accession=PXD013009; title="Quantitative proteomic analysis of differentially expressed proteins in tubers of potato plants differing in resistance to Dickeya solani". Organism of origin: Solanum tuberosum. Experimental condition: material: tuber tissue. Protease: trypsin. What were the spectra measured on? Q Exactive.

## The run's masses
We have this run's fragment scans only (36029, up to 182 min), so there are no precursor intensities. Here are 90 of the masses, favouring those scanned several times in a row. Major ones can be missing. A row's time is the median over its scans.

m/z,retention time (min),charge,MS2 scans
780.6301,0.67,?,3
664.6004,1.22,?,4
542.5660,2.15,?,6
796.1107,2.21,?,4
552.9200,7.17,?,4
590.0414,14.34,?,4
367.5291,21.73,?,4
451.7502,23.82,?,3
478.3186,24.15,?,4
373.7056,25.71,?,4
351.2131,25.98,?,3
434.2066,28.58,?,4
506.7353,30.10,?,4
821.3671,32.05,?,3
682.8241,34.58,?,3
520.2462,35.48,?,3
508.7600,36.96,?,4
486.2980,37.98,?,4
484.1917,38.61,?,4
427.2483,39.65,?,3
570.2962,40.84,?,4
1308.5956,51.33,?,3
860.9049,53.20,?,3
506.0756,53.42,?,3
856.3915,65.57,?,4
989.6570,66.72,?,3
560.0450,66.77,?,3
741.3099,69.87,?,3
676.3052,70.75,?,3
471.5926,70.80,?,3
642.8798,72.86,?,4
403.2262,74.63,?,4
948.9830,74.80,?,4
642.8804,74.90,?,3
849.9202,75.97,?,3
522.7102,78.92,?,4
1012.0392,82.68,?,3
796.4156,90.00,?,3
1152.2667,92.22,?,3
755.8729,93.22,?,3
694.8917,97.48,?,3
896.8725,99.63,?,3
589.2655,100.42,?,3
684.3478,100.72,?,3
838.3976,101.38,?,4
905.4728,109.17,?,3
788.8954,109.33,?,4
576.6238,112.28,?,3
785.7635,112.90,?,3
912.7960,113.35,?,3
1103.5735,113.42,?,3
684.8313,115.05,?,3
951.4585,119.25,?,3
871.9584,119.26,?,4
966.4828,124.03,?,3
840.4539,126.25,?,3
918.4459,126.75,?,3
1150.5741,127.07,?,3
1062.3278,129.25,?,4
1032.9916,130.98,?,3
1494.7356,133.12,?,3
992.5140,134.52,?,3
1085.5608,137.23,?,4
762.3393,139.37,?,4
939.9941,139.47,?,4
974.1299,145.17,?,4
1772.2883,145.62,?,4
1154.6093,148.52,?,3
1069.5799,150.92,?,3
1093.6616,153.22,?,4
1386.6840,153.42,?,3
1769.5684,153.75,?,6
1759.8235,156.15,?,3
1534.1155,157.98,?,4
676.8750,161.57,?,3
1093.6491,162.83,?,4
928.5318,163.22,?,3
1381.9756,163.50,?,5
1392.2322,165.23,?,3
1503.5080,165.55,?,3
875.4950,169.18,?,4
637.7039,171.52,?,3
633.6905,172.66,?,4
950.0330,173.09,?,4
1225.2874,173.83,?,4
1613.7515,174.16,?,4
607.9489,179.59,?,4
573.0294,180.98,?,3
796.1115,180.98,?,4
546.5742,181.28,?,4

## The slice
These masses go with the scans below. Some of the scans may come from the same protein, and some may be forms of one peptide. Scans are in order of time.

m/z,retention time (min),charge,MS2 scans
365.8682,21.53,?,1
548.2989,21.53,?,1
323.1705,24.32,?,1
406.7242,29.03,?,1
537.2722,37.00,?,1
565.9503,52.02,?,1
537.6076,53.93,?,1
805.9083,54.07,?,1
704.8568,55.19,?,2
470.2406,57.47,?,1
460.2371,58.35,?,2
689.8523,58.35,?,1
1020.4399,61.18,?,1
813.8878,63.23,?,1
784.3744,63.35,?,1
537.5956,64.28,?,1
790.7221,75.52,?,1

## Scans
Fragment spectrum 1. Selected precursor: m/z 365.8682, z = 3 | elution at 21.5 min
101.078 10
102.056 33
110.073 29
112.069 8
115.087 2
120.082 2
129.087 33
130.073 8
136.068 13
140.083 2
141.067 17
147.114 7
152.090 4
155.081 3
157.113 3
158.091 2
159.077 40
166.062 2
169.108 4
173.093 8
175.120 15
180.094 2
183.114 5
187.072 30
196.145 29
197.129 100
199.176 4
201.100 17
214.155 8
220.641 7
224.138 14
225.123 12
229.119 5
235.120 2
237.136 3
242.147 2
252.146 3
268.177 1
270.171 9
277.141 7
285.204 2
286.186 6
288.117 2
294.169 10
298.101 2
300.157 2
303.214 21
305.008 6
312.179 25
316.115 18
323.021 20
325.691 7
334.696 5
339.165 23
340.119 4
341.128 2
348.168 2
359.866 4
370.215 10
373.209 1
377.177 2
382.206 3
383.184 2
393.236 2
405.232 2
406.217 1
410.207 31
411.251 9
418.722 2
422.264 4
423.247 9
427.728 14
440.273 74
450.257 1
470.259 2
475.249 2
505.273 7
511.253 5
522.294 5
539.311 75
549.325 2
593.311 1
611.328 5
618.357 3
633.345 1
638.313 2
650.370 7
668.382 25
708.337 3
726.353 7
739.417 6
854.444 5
Peak assignments:
* 147.114 = y1+
* 303.214 = y2+
* 440.273 = y3+
* 220.641 = y3++
* 270.171 = y4++
* 668.382 = y5+
* 334.696 = y5++
* 739.417 = y6+
* 370.215 = y6++
* 854.444 = y7+
* 427.728 = y7++
* 242.147 = b2+
* 475.249 = b8++
* 285.204 = y2-H2O+
* 286.186 = y2-NH3+
* 422.264 = y3-H2O+
* 423.247 = y3-NH3+
* 650.370 = y5-H2O+
* 325.691 = y5-H2O++
* 418.722 = y7-H2O++
* 224.138 = b2-H2O+
* 225.123 = b2-NH3+
* 339.165 = b3-H2O+
* 410.207 = b4-H2O+
* 638.313 = b6-H2O+
* 214.155 = a2+
* 359.866 = parent-H2O+++
* 298.101 = int. DAE-H2O
* 300.157 = int. LDA
* 316.115 = int. DAE
* 393.236 = int. VHR
* 102.056 = Imm-E
* 110.073 = Imm-H
Suggested sequence: QLDAEVHRK (almost certain)
Protein: Large ribosomal subunit protein uL18 C-terminal eukaryotes domain-containing protein (KY290_029433, A0ABQ7UMP6)

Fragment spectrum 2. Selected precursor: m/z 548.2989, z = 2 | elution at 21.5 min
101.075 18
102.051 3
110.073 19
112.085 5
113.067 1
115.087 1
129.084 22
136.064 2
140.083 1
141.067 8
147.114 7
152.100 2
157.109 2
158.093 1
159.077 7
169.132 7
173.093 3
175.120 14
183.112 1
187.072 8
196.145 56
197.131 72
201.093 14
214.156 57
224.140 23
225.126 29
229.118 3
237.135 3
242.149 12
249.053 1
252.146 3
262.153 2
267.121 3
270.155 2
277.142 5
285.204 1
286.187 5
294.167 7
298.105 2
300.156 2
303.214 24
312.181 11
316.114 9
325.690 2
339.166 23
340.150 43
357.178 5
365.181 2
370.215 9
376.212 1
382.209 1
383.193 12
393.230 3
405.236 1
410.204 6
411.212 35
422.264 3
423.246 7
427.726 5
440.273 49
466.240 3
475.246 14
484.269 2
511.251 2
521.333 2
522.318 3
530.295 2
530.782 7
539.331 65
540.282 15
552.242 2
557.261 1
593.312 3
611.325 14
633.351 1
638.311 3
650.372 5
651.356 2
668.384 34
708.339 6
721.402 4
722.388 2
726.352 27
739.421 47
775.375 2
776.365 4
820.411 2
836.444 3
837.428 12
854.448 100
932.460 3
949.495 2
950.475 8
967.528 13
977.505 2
Same neutral mass as scan 1, at another charge and at about the same time. Recurring here: that scan's y1+, y2+, y3+, y5+, y6+, y6++, y7+ and y7++.
Peak assignments:
* 147.114 = y1+
* 303.214 = y2+
* 440.273 = y3+
* 668.384 = y5+
* 739.421 = y6+
* 370.215 = y6++
* 854.448 = y7+
* 427.726 = y7++
* 967.528 = y8+
* 484.269 = y8++
* 242.149 = b2+
* 357.178 = b3+
* 557.261 = b5+
* 949.495 = b8+
* 475.246 = b8++
* 285.204 = y2-H2O+
* 286.187 = y2-NH3+
* 422.264 = y3-H2O+
* 423.246 = y3-NH3+
* 521.333 = y4-H2O+
* 522.318 = y4-NH3+
* 650.372 = y5-H2O+
* 651.356 = y5-NH3+
* 325.690 = y5-H2O++
* 721.402 = y6-H2O+
* 722.388 = y6-NH3+
* 836.444 = y7-H2O+
* 837.428 = y7-NH3+
* 224.140 = b2-H2O+
* 225.126 = b2-NH3+
* 339.166 = b3-H2O+
* 340.150 = b3-NH3+
* 410.204 = b4-H2O+
* 638.311 = b6-H2O+
* 775.375 = b7-H2O+
* 776.365 = b7-NH3+
* 932.460 = b8-NH3+
* 466.240 = b8-H2O++
* 214.156 = a2+
* 159.077 = int. DA-CO
* 187.072 = int. DA
* 229.118 = int. LD
* 237.135 = int. VH
* 294.167 = int. HR
* 298.105 = int. DAE-H2O
* 300.156 = int. LDA
* 316.114 = int. DAE
* 110.073 = Imm-H
Suggested sequence: QLDAEVHRK (almost certain)
Protein: Large ribosomal subunit protein uL18 C-terminal eukaryotes domain-containing protein (KY290_029433, A0ABQ7UMP6)

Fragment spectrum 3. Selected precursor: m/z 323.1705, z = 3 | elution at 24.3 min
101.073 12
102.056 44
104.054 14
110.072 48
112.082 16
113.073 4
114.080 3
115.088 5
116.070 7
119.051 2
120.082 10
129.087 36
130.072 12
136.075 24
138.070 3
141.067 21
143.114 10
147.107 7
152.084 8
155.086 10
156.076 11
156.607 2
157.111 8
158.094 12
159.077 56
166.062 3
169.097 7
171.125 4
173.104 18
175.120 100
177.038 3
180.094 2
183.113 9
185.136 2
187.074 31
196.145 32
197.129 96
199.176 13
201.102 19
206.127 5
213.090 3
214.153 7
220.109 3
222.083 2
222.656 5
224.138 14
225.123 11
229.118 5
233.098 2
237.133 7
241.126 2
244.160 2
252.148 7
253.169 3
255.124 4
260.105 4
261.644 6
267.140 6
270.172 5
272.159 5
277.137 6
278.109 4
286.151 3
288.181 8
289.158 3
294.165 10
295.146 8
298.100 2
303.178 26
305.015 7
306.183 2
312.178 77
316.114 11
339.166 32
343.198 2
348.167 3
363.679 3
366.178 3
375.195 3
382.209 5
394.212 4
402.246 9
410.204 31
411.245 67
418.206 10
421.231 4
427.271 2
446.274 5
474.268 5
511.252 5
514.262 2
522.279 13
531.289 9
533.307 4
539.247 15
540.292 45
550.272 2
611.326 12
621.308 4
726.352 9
Relative to scan 1, the neutral mass is about 128.09 Da lighter. Moved by the same mass, divided by the ion's charge: that scan's y2+ to 175.120 (y1+ here), y3+ to 312.178 (y2+ here), y4++ to 206.127 (y3++ here), y5+ to 540.292 (y4+ here), y6+ to 611.326 (y5+ here).
Peak assignments:
* 175.120 = y1+
* 312.178 = y2+
* 411.245 = y3+
* 206.127 = y3++
* 540.292 = y4+
* 611.326 = y5+
* 726.352 = y6+
* 363.679 = y6++
* 158.094 = y1-NH3+
* 294.165 = y2-H2O+
* 295.146 = y2-NH3+
* 522.279 = y4-H2O+
* 261.644 = y4-H2O++
* 224.138 = b2-H2O+
* 225.123 = b2-NH3+
* 339.166 = b3-H2O+
* 410.204 = b4-H2O+
* 539.247 = b5-H2O+
* 214.153 = a2+
* 316.114 = int. DAE
* 348.167 = int. EVH-H2O
* 366.178 = int. EVH
* 102.056 = Imm-E
* 110.072 = Imm-H
Suggested sequence: QLDAEVHR (almost certain)
Protein: Large ribosomal subunit protein uL18 C-terminal eukaryotes domain-containing protein (KY290_029433, A0ABQ7UMP6)

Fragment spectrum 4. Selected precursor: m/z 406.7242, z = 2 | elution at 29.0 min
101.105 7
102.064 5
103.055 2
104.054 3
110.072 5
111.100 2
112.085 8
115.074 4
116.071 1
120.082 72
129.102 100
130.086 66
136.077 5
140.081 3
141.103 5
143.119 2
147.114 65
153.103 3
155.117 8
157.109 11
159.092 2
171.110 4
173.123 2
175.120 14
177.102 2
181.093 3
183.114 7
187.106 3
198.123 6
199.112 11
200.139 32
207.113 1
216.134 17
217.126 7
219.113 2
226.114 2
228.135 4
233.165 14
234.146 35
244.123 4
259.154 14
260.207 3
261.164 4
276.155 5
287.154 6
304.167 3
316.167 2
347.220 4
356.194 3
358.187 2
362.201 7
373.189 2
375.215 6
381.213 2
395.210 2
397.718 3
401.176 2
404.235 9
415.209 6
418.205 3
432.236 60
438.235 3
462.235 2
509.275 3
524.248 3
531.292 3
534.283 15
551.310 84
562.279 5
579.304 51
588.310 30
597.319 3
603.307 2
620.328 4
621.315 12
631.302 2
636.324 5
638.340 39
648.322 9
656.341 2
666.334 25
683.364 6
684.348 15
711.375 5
Peak assignments:
* 147.114 = y1+
* 234.146 = y2+
* 381.213 = y3+
* 438.235 = y4+
* 509.275 = y5+
* 656.341 = y6+
* 375.215 = b3+
* 432.236 = b4+
* 579.304 = b5+
* 666.334 = b6+
* 129.102 = y1-H2O+
* 130.086 = y1-NH3+
* 216.134 = y2-H2O+
* 638.340 = y6-H2O+
* 287.154 = b2-NH3+
* 358.187 = b3-NH3+
* 415.209 = b4-NH3+
* 562.279 = b5-NH3+
* 648.322 = b6-H2O+
* 347.220 = a3+
* 551.310 = a5+
* 397.718 = parent-H2O++
* 219.113 = int. FA
* 120.082 = Imm-F
Suggested sequence: RFAGFSK (almost certain)
Protein: Large ribosomal subunit protein uL18 C-terminal eukaryotes domain-containing protein (KY290_029433, A0ABQ7UMP6)

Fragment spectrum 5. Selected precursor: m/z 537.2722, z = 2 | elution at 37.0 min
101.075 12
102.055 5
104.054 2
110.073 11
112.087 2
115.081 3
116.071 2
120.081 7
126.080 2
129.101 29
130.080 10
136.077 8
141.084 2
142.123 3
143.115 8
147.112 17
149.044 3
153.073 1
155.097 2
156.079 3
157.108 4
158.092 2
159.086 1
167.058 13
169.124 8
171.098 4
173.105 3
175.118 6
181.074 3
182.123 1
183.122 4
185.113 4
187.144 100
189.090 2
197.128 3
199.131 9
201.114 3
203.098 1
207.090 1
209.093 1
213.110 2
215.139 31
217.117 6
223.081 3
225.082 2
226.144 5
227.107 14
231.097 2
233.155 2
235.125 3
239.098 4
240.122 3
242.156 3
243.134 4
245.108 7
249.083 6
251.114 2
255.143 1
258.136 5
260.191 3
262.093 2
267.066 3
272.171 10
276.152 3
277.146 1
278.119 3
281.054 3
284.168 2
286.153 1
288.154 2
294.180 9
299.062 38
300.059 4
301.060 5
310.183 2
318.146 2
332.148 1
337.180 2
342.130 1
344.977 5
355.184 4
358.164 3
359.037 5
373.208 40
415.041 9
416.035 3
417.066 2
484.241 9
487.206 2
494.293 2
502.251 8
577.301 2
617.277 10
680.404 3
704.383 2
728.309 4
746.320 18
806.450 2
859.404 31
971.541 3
Peak assignments:
* 147.112 = y1+
* 276.152 = y2+
* 373.208 = y3+
* 502.251 = y4+
* 617.277 = y5+
* 746.320 = y6+
* 859.404 = y7+
* 215.139 = b2+
* 129.101 = y1-H2O+
* 484.241 = y4-H2O+
* 728.309 = y6-H2O+
* 197.128 = b2-H2O+
* 187.144 = a2+
* 243.134 = int. IE
* 342.130 = int. DEP
* 487.206 = int. IEDE
* 102.055 = Imm-E
Suggested sequence: TLIEDEPEK (almost certain)
Protein: Large ribosomal subunit protein uL18 C-terminal eukaryotes domain-containing protein (KY290_029433, A0ABQ7UMP6)

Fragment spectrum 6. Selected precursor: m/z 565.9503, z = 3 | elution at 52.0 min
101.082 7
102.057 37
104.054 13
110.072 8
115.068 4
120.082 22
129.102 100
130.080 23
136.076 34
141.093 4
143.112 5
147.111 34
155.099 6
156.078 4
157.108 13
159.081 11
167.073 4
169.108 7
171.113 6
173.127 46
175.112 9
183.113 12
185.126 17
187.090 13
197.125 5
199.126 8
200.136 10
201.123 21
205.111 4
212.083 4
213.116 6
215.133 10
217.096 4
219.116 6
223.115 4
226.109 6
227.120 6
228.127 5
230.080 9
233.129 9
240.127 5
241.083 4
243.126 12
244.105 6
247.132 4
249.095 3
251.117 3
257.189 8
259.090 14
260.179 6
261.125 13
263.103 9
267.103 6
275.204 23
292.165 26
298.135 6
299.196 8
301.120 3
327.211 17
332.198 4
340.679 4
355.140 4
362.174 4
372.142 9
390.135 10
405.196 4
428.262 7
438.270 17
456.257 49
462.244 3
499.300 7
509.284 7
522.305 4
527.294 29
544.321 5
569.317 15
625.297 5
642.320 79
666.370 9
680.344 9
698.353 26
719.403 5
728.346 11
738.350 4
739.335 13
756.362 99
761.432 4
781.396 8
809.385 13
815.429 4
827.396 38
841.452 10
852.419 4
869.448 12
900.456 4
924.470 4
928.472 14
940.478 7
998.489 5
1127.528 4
Peak assignments:
* 147.111 = y1+
* 438.270 = y3+
* 698.353 = y5+
* 827.396 = y6+
* 940.478 = y7+
* 327.211 = b3+
* 456.257 = b4+
* 527.294 = b5+
* 642.320 = b6+
* 756.362 = b7+
* 869.448 = b8+
* 998.489 = b9+
* 1127.528 = b10+
* 129.102 = y1-H2O+
* 680.344 = y5-H2O+
* 340.679 = y5-H2O++
* 809.385 = y6-H2O+
* 405.196 = y6-H2O++
* 509.284 = b5-H2O+
* 625.297 = b6-NH3+
* 738.350 = b7-H2O+
* 739.335 = b7-NH3+
* 852.419 = b8-NH3+
* 428.262 = a4+
* 499.300 = a5+
* 841.452 = a8+
* 171.113 = int. GL
* 241.083 = int. EE-H2O
* 259.090 = int. EE
* 292.165 = int. YK
* 390.135 = int. EEM
* 104.054 = Imm-M
* 136.076 = Imm-Y
Suggested sequence: RGLEADNLEEMYKK (almost certain)
Protein: a variant or close relative of Large ribosomal subunit protein uL18 C-terminal eukaryotes domain-containing protein (KY290_029433, A0ABQ7UMP6)

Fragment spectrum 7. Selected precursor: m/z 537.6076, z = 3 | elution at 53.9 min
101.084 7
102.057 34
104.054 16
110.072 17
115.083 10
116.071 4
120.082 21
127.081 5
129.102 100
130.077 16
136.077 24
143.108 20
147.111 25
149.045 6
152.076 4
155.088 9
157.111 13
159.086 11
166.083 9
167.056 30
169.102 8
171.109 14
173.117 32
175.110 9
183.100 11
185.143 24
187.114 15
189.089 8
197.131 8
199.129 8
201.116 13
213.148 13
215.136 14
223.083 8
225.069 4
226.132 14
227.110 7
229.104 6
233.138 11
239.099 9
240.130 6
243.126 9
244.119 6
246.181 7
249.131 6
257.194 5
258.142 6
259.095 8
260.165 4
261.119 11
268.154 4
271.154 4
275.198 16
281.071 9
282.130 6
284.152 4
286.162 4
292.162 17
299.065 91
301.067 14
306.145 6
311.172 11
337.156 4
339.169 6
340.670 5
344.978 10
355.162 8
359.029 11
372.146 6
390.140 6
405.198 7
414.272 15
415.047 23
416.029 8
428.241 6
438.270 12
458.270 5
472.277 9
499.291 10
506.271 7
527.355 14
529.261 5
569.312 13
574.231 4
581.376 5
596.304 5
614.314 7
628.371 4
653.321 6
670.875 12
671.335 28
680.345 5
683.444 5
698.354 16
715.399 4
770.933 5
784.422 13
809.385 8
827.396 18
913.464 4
Peak assignments:
* 147.111 = y1+
* 438.270 = y3+
* 569.312 = y4+
* 698.354 = y5+
* 827.396 = y6+
* 499.291 = b5+
* 614.314 = b6+
* 671.335 = b7+
* 784.422 = b8+
* 913.464 = b9+
* 129.102 = y1-H2O+
* 680.345 = y5-H2O+
* 809.385 = y6-H2O+
* 405.198 = y6-H2O++
* 596.304 = b6-H2O+
* 653.321 = b7-H2O+
* 104.054 = Imm-M
* 136.077 = Imm-Y
Suggested sequence: KGLEADGLEEMYKK (almost certain)
Protein: Large ribosomal subunit protein uL18 C-terminal eukaryotes domain-containing protein (KY290_029433, A0ABQ7UMP6)

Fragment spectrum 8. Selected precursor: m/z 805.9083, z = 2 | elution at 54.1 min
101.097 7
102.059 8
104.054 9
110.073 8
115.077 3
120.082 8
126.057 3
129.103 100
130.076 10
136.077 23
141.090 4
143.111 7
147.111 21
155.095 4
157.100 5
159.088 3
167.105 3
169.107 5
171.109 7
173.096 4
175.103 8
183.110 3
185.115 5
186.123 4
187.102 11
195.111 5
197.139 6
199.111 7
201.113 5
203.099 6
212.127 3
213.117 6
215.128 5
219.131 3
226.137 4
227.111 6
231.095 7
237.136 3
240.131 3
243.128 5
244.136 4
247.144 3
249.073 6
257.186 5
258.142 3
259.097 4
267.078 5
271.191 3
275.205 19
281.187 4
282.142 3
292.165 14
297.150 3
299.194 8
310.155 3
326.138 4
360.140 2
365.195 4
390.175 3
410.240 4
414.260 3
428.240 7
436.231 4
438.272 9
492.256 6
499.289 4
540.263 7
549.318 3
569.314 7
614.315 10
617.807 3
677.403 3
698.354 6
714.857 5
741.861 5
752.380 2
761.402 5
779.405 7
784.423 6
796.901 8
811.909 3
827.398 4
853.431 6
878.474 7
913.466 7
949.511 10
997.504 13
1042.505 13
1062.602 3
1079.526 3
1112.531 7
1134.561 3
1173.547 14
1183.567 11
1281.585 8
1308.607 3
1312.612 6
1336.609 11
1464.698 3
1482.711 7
The same neutral mass as scan 7, in a different charge state and at about the same time. Recurring here: scan 7's b6+, b8+, b9+, y1+, y3+, y4+, y5+ and y6+.
Peak assignments:
* 147.111 = y1+
* 275.205 = y2+
* 438.272 = y3+
* 569.314 = y4+
* 698.354 = y5+
* 827.398 = y6+
* 997.504 = y8+
* 1112.531 = y9+
* 1183.567 = y10+
* 1312.612 = y11+
* 1482.711 = y13+
* 741.861 = y13++
* 186.123 = b2+
* 499.289 = b5+
* 614.315 = b6+
* 784.423 = b8+
* 913.466 = b9+
* 1042.505 = b10+
* 1173.547 = b11+
* 1336.609 = b12+
* 1464.698 = b13+
* 129.103 = y1-H2O+
* 410.240 = b4-H2O+
* 1308.607 = a12+
* 796.901 = parent-H2O++
* 104.054 = Imm-M
* 136.077 = Imm-Y
Suggested sequence: KGLEADGLEEMYKK (almost certain)
Protein: Large ribosomal subunit protein uL18 C-terminal eukaryotes domain-containing protein (KY290_029433, A0ABQ7UMP6)

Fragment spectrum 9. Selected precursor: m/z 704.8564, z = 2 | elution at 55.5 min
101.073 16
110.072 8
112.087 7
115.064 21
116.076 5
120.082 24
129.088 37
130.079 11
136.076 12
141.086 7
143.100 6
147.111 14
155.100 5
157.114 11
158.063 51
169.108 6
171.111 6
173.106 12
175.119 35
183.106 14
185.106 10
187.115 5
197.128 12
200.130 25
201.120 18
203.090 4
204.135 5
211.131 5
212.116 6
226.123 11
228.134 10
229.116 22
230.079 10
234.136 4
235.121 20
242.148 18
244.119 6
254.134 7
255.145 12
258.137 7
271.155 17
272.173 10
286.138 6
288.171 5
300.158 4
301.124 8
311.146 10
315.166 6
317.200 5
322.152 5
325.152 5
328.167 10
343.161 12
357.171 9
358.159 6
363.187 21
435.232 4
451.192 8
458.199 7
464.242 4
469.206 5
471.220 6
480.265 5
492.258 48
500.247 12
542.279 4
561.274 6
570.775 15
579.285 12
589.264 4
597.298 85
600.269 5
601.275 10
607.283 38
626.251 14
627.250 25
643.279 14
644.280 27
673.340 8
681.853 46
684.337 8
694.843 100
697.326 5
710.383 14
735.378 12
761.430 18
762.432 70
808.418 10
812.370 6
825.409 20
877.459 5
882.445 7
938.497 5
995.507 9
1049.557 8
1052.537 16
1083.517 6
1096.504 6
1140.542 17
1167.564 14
Peak assignments:
* 147.111 = y1+
* 363.187 = y3+
* 500.247 = y4+
* 597.298 = y5+
* 710.383 = y6+
* 825.409 = y7+
* 938.497 = y8+
* 995.507 = y9+
* 1052.537 = y10+
* 1167.564 = y11+
* 242.148 = b3+
* 471.220 = b6+
* 579.285 = y5-H2O+
* 110.072 = Imm-H
Suggested sequence: GALDGGIDIPHSEK (about even); or GALDGGLDIPHSEK (about even)
Protein: Large ribosomal subunit protein uL18 C-terminal eukaryotes domain-containing protein (KY290_029433, A0ABQ7UMP6)

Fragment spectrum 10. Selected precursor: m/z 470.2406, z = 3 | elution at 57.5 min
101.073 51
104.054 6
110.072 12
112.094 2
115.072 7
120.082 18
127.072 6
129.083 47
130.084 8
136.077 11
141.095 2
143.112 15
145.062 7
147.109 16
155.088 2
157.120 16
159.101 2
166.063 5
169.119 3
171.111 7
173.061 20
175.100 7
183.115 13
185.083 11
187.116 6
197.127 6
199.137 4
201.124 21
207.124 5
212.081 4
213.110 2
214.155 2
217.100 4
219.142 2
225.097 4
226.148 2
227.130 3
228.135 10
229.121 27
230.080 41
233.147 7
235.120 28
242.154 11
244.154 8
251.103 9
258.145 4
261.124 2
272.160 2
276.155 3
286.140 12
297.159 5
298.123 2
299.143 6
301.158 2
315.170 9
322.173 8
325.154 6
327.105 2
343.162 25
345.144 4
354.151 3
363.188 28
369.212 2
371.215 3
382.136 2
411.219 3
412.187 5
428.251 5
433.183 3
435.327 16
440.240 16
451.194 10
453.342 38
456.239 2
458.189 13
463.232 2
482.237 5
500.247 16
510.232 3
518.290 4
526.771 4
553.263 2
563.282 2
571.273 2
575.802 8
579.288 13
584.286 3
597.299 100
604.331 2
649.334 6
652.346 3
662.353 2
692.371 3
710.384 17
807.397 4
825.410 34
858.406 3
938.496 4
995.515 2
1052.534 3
Peak assignments:
* 276.155 = y2+
* 363.188 = y3+
* 500.247 = y4+
* 597.299 = y5+
* 710.384 = y6+
* 825.410 = y7+
* 938.496 = y8+
* 995.515 = y9+
* 1052.534 = y10+
* 526.771 = y10++
* 584.286 = y11++
* 258.145 = y2-H2O+
* 482.237 = y4-H2O+
* 579.288 = y5-H2O+
* 692.371 = y6-H2O+
* 807.397 = y7-H2O+
* 101.073 = a2+
* 214.155 = a3+
* 228.135 = int. GGI
* 286.140 = int. LDG
* 343.162 = int. LDGG
* 451.194 = int. PHSE
* 463.232 = int. DIPH
* 110.072 = Imm-H
Suggested sequence: GALDGGIDIPHSEK (about even); or GALDGGLDIPHSEK (about even)
Protein: Large ribosomal subunit protein uL18 C-terminal eukaryotes domain-containing protein (KY290_029433, A0ABQ7UMP6)

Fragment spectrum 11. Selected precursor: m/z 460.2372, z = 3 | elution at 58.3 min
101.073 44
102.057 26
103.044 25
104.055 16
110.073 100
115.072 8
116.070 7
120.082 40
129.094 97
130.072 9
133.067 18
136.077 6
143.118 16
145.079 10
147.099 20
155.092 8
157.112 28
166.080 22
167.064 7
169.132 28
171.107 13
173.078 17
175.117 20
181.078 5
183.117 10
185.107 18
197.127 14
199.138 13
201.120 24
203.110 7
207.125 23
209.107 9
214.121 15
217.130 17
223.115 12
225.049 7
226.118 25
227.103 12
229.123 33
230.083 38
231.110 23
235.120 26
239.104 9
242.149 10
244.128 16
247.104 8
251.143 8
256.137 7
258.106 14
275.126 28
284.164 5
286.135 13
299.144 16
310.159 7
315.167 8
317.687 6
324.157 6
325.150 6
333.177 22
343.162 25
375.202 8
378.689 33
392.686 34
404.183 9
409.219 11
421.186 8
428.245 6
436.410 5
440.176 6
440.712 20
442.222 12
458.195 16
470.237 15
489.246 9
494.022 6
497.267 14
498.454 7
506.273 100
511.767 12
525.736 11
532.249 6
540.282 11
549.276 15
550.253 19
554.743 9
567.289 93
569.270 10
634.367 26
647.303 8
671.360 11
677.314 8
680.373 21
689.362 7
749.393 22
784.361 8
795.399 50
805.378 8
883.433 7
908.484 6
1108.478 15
Peak assignments:
* 333.177 = y3+
* 470.237 = y4+
* 567.289 = y5+
* 680.373 = y6+
* 795.399 = y7+
* 908.484 = y8+
* 511.767 = y10++
* 242.149 = b3+
* 315.167 = y3-H2O+
* 549.276 = y5-H2O+
* 101.073 = a2+
* 343.162 = int. LDGG
* 421.186 = int. PHGE
* 110.073 = Imm-H
Suggested sequence: GALDGGLDIPHGEK (almost certain)
Protein: a variant or close relative of Large ribosomal subunit protein uL18 C-terminal eukaryotes domain-containing protein (KY290_029433, A0ABQ7UMP6)

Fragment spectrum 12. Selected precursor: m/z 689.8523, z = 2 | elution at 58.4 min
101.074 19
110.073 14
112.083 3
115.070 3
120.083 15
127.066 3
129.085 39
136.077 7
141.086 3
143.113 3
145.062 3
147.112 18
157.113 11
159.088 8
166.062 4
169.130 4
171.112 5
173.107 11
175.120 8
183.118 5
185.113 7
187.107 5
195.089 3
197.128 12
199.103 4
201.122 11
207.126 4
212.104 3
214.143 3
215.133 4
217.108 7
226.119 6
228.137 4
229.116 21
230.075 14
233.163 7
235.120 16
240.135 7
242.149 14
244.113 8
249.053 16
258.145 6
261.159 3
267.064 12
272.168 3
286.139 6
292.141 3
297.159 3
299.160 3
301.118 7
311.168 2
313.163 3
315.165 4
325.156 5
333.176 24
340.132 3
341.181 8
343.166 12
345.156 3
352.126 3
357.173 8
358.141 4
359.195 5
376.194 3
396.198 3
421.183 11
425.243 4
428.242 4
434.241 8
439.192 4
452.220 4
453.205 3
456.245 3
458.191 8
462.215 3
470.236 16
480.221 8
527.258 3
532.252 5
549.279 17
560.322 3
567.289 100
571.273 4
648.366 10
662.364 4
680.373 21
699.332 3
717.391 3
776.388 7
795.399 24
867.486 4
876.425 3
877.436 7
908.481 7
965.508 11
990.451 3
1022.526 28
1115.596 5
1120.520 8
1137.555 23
Same neutral mass as scan 11, in a different charge state and at about the same time. The peaks in common include that scan's b3+, y3+, y4+, y5+, y6+, y7+ and y8+.
Peak assignments:
* 147.112 = y1+
* 333.176 = y3+
* 470.236 = y4+
* 567.289 = y5+
* 680.373 = y6+
* 795.399 = y7+
* 908.481 = y8+
* 965.508 = y9+
* 1022.526 = y10+
* 1137.555 = y11+
* 242.149 = b3+
* 357.173 = b4+
* 699.332 = b8+
* 258.145 = y2-H2O+
* 315.165 = y3-H2O+
* 452.220 = y4-H2O+
* 549.279 = y5-H2O+
* 662.364 = y6-H2O+
* 1120.520 = y11-NH3+
* 453.205 = b6-H2O+
* 171.112 = int. GL
* 195.089 = int. HG
* 201.122 = int. LD-CO
* 229.116 = int. LD
* 230.075 = int. DGG
* 235.120 = int. PH
* 286.139 = int. LDG
* 292.141 = int. PHG
* 421.183 = int. PHGE
* 110.073 = Imm-H
Suggested sequence: GALDGGLDIPHGEK (almost certain)
Protein: a variant or close relative of Large ribosomal subunit protein uL18 C-terminal eukaryotes domain-containing protein (KY290_029433, A0ABQ7UMP6)

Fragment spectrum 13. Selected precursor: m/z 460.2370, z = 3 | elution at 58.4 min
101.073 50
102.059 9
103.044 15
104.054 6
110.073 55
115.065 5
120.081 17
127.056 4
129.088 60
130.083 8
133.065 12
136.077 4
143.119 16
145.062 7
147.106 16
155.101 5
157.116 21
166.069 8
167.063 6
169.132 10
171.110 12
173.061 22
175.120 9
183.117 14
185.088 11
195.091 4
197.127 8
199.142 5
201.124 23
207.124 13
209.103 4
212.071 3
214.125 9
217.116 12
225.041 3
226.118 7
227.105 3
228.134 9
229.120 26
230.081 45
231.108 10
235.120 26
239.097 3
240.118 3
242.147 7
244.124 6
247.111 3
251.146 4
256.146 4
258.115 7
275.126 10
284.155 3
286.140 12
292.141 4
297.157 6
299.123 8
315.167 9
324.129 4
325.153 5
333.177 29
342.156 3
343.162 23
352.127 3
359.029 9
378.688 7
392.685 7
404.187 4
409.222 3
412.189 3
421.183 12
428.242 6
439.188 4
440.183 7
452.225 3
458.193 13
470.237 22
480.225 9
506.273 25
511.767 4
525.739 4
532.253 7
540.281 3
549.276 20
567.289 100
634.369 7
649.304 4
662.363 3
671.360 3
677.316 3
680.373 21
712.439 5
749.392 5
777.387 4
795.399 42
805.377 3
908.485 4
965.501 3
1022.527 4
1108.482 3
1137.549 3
The same precursor as scan 11 and at about the same time. Recurring here: scan 11's b3+, y3+, y4+, y5+, y6+, y7+, y8+ and y10++.
Peak assignments:
* 333.177 = y3+
* 470.237 = y4+
* 567.289 = y5+
* 680.373 = y6+
* 795.399 = y7+
* 908.485 = y8+
* 965.501 = y9+
* 1022.527 = y10+
* 511.767 = y10++
* 1137.549 = y11+
* 242.147 = b3+
* 315.167 = y3-H2O+
* 452.225 = y4-H2O+
* 227.105 = y4-NH3++
* 549.276 = y5-H2O+
* 662.363 = y6-H2O+
* 777.387 = y7-H2O+
* 101.073 = a2+
* 228.134 = int. GGL
* 286.140 = int. LDG
* 292.141 = int. PHG
* 324.129 = int. HGE
* 343.162 = int. LDGG
* 421.183 = int. PHGE
* 110.073 = Imm-H
Suggested sequence: GALDGGLDIPHGEK (almost certain)
Protein: a variant or close relative of Large ribosomal subunit protein uL18 C-terminal eukaryotes domain-containing protein (KY290_029433, A0ABQ7UMP6)

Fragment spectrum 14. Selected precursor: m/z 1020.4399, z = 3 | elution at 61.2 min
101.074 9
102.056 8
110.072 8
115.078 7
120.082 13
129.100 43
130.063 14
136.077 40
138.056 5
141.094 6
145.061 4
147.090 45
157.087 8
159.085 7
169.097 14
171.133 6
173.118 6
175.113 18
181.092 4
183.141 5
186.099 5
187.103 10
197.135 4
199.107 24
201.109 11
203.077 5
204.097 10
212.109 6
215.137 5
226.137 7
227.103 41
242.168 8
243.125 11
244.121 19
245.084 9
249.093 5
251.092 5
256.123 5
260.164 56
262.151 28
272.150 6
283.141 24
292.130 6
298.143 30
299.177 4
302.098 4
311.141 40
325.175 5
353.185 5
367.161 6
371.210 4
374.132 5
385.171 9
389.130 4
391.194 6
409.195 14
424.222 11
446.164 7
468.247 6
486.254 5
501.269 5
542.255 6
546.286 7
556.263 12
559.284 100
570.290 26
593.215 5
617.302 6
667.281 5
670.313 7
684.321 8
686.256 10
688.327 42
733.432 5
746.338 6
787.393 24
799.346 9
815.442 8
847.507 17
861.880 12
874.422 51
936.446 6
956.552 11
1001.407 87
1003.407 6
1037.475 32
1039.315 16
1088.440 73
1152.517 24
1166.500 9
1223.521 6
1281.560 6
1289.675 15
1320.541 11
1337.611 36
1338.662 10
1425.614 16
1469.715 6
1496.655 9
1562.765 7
Peak assignments:
* 262.151 = y2+
* 391.194 = y3+
* 559.284 = y5+
* 688.327 = y6+
* 787.393 = y7+
* 874.422 = y8+
* 1152.517 = y10+
* 1281.560 = y11+
* 1425.614 = y13+
* 1496.655 = y14+
* 861.880 = y16++
* 617.302 = b5+
* 746.338 = b6+
* 1166.500 = b9+
* 1223.521 = b10+
* 542.255 = y5-NH3+
* 670.313 = y6-H2O+
* 243.125 = b4-NH3++
* 1320.541 = b11-NH3+
* 1003.407 = b18-NH3++
* 302.098 = int. GED
* 385.171 = int. PEAS
* 389.130 = int. SGED
* 102.056 = Imm-E
* 136.077 = Imm-Y
Suggested sequence: KLEMDEEYQGNPEASGEDYSVEPAESR (almost certain)
Protein: a variant or close relative of Large ribosomal subunit protein uL18 C-terminal eukaryotes domain-containing protein (KY290_029433, A0ABQ7UMP6)

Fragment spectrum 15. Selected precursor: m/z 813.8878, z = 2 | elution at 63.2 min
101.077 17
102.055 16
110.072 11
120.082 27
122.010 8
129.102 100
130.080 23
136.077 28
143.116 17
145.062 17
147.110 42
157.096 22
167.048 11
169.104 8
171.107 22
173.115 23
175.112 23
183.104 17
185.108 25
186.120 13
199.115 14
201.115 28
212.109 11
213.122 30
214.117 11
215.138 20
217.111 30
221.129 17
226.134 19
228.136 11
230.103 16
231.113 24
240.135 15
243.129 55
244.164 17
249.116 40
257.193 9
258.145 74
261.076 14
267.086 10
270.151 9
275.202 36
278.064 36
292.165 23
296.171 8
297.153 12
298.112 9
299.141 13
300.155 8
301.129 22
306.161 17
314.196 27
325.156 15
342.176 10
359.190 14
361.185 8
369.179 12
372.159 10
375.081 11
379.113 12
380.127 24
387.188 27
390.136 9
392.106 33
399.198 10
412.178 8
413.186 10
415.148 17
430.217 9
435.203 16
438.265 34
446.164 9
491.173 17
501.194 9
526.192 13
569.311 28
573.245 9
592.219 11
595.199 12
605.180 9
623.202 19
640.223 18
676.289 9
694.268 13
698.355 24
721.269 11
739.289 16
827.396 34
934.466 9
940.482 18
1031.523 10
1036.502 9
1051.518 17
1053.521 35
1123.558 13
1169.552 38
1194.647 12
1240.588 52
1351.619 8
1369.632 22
Peak assignments:
* 569.311 = y4+
* 698.355 = y5+
* 827.396 = y6+
* 940.482 = y7+
* 1169.552 = y9+
* 1240.588 = y10+
* 1369.632 = y11+
* 145.062 = b2+
* 258.145 = b3+
* 387.188 = b4+
* 129.102 = y1-H2O+
* 1351.619 = y11-H2O+
* 240.135 = b3-H2O+
* 369.179 = b4-H2O+
* 359.190 = a4+
* 300.155 = int. GLE
* 390.136 = int. EEM
* 102.055 = Imm-E
* 136.077 = Imm-Y
Suggested sequence: SGLEADNLEEMYKK (almost certain)
Protein: a variant or close relative of Large ribosomal subunit protein uL18 C-terminal eukaryotes domain-containing protein (KY290_029433, A0ABQ7UMP6)

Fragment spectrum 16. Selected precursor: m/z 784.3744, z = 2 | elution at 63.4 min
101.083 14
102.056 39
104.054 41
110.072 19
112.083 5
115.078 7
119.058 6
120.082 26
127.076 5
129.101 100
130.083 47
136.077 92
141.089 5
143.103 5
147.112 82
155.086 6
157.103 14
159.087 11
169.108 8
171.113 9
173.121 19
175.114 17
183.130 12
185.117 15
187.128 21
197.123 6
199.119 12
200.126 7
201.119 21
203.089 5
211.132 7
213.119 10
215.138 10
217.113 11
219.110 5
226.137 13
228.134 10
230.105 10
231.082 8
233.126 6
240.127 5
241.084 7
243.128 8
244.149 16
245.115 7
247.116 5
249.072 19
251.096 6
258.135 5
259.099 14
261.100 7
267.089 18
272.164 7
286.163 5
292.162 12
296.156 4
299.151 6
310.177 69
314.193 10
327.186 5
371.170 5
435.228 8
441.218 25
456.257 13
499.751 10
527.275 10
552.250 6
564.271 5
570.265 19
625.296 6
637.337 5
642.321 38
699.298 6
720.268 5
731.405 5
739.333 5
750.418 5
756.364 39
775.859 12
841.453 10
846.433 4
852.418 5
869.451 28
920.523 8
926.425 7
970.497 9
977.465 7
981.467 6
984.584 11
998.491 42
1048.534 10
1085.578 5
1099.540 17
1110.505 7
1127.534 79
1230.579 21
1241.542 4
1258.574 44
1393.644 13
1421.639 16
Relative to scan 6, this peptide measures about 128.09 Da lighter. Recurring here: scan 6's b4+, b6+, b7+, b8+, b9+, b10+ and y1+. Shifted by that mass: scan 6's y3+ to 310.177 (y2+ here), y5+ to 570.265 (y4+ here), y6+ to 699.298 (y5+ here).
Peak assignments:
* 147.112 = y1+
* 310.177 = y2+
* 441.218 = y3+
* 570.265 = y4+
* 699.298 = y5+
* 926.425 = y7+
* 1241.542 = y10+
* 456.257 = b4+
* 642.321 = b6+
* 756.364 = b7+
* 869.451 = b8+
* 435.228 = b8++
* 998.491 = b9+
* 499.751 = b9++
* 1127.534 = b10+
* 564.271 = b10++
* 1258.574 = b11+
* 1421.639 = b12+
* 129.101 = y1-H2O+
* 552.250 = y4-H2O+
* 1393.644 = y12-H2O+
* 625.296 = b6-NH3+
* 739.333 = b7-NH3+
* 852.418 = b8-NH3+
* 981.467 = b9-NH3+
* 1110.505 = b10-NH3+
* 841.453 = a8+
* 970.497 = a9+
* 1099.540 = a10+
* 1230.579 = a11+
* 775.859 = parent-NH3++
* 171.113 = int. GL
* 228.134 = int. NL
* 102.056 = Imm-E
* 104.054 = Imm-M
* 136.077 = Imm-Y
Suggested sequence: RGLEADNLEEMYK (almost certain)
Protein: a variant or close relative of Large ribosomal subunit protein uL18 C-terminal eukaryotes domain-containing protein (KY290_029433, A0ABQ7UMP6)

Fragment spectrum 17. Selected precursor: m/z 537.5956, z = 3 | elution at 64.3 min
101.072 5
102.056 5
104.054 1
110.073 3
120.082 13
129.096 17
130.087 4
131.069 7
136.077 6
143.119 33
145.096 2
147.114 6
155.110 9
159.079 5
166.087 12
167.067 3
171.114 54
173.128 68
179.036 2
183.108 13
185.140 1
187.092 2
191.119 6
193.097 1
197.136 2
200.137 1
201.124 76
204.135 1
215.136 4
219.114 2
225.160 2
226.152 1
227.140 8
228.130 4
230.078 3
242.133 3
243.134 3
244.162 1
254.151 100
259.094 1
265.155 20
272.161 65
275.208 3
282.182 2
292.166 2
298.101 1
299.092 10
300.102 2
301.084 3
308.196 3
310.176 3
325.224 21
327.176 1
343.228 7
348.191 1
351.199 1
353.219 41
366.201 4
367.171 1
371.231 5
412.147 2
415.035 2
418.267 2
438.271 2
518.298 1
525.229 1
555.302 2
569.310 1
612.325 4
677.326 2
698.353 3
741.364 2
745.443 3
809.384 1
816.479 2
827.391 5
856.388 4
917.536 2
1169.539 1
Peak assignments:
* 147.114 = y1+
* 275.208 = y2+
* 438.271 = y3+
* 569.310 = y4+
* 698.353 = y5+
* 827.391 = y6+
* 1169.539 = y9+
* 130.087 = y1-NH3+
* 809.384 = y6-H2O+
* 101.072 = a2+
* 102.056 = Imm-E
* 104.054 = Imm-M
* 136.077 = Imm-Y
Suggested sequence: AGLEADNLEEMYKK (highly likely)
Protein: a variant or close relative of Large ribosomal subunit protein uL18 C-terminal eukaryotes domain-containing protein (KY290_029433, A0ABQ7UMP6)

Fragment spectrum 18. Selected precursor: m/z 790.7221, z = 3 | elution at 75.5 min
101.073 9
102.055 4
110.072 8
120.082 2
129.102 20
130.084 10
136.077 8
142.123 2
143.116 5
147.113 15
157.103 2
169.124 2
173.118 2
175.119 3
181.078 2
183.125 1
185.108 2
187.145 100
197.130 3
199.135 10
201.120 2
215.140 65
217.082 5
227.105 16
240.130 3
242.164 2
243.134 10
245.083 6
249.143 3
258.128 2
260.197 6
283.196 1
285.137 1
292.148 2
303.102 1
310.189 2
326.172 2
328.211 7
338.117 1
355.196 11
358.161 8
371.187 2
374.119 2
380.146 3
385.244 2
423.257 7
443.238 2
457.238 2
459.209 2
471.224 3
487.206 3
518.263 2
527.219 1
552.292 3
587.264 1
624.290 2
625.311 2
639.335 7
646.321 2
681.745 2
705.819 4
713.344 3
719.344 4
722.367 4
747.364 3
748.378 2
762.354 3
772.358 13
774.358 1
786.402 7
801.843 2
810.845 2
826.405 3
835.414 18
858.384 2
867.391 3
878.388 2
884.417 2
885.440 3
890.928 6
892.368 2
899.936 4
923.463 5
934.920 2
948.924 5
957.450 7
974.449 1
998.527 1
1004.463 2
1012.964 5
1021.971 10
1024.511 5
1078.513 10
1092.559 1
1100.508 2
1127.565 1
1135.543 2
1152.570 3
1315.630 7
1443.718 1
Peak assignments:
* 147.113 = y1+
* 260.197 = y2+
* 423.257 = y3+
* 639.335 = y5+
* 786.402 = y6+
* 923.463 = y7+
* 1024.511 = y8+
* 1152.570 = y9+
* 1315.630 = y10+
* 1443.718 = y11+
* 722.367 = y11++
* 835.414 = y13++
* 899.936 = y14++
* 957.450 = y15++
* 1021.971 = y16++
* 1078.513 = y17++
* 719.344 = y17+++
* 215.140 = b2+
* 974.449 = b16++
* 129.102 = y1-H2O+
* 130.084 = y1-NH3+
* 1135.543 = y9-NH3+
* 826.405 = y13-H2O++
* 890.928 = y14-H2O++
* 1012.964 = y16-H2O++
* 197.130 = b2-H2O+
* 187.145 = a2+
* 217.082 = int. SE
* 243.134 = int. IE
* 285.137 = int. HF
* 355.196 = int. PEK
* 358.161 = int. IED
* 374.119 = int. EDE
* 380.146 = int. SEY
* 487.206 = int. IEDE
* 518.263 = int. PEKY
* 646.321 = int. PEKYQ
* 747.364 = int. PEKYQT
* 102.055 = Imm-E
* 110.072 = Imm-H
* 120.082 = Imm-F
* 136.077 = Imm-Y
Suggested sequence: TLIEDEPEKYQTHFSEYIK (almost certain)
Protein: Large ribosomal subunit protein uL18 C-terminal eukaryotes domain-containing protein (KY290_029433, A0ABQ7UMP6)

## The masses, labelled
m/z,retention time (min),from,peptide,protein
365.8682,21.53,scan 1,QLDAEVHRK,Large ribosomal subunit protein uL18 C-terminal eukaryotes domain-containing protein (A0ABQ7UMP6)
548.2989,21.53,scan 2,QLDAEVHRK,Large ribosomal subunit protein uL18 C-terminal eukaryotes domain-containing protein (A0ABQ7UMP6)
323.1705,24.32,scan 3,QLDAEVHR,Large ribosomal subunit protein uL18 C-terminal eukaryotes domain-containing protein (A0ABQ7UMP6)
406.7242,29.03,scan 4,RFAGFSK,Large ribosomal subunit protein uL18 C-terminal eukaryotes domain-containing protein (A0ABQ7UMP6)
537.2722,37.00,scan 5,TLIEDEPEK,Large ribosomal subunit protein uL18 C-terminal eukaryotes domain-containing protein (A0ABQ7UMP6)
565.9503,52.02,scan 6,RGLEADNLEEMYKK,a variant or close relative of Large ribosomal subunit protein uL18 C-terminal eukaryotes domain-containing protein (A0ABQ7UMP6)
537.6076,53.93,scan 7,KGLEADGLEEMYKK,Large ribosomal subunit protein uL18 C-terminal eukaryotes domain-containing protein (A0ABQ7UMP6)
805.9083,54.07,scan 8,KGLEADGLEEMYKK,Large ribosomal subunit protein uL18 C-terminal eukaryotes domain-containing protein (A0ABQ7UMP6)
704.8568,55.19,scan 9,GALDGGIDIPHSEK (I or L uncertain),Large ribosomal subunit protein uL18 C-terminal eukaryotes domain-containing protein (A0ABQ7UMP6)
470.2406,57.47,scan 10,GALDGGIDIPHSEK (I or L uncertain),Large ribosomal subunit protein uL18 C-terminal eukaryotes domain-containing protein (A0ABQ7UMP6)
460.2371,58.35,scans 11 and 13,GALDGGLDIPHGEK,a variant or close relative of Large ribosomal subunit protein uL18 C-terminal eukaryotes domain-containing protein (A0ABQ7UMP6)
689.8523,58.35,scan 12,GALDGGLDIPHGEK,a variant or close relative of Large ribosomal subunit protein uL18 C-terminal eukaryotes domain-containing protein (A0ABQ7UMP6)
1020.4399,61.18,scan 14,KLEMDEEYQGNPEASGEDYSVEPAESR,a variant or close relative of Large ribosomal subunit protein uL18 C-terminal eukaryotes domain-containing protein (A0ABQ7UMP6)
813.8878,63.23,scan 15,SGLEADNLEEMYKK,a variant or close relative of Large ribosomal subunit protein uL18 C-terminal eukaryotes domain-containing protein (A0ABQ7UMP6)
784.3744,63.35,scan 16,RGLEADNLEEMYK,a variant or close relative of Large ribosomal subunit protein uL18 C-terminal eukaryotes domain-containing protein (A0ABQ7UMP6)
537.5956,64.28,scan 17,AGLEADNLEEMYKK,a variant or close relative of Large ribosomal subunit protein uL18 C-terminal eukaryotes domain-containing protein (A0ABQ7UMP6)
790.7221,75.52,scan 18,TLIEDEPEKYQTHFSEYIK,Large ribosomal subunit protein uL18 C-terminal eukaryotes domain-containing protein (A0ABQ7UMP6)

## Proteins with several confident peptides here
- Scans 1, 2, 3, 4, 5, 6, 7, 8, 9, 10, 11, 12, 13, 14, 15, 16, 17 and 18: 13 peptides of Large ribosomal subunit protein uL18 C-terminal eukaryotes domain-containing protein (KY290_029433, A0ABQ7UMP6) or of its close relatives.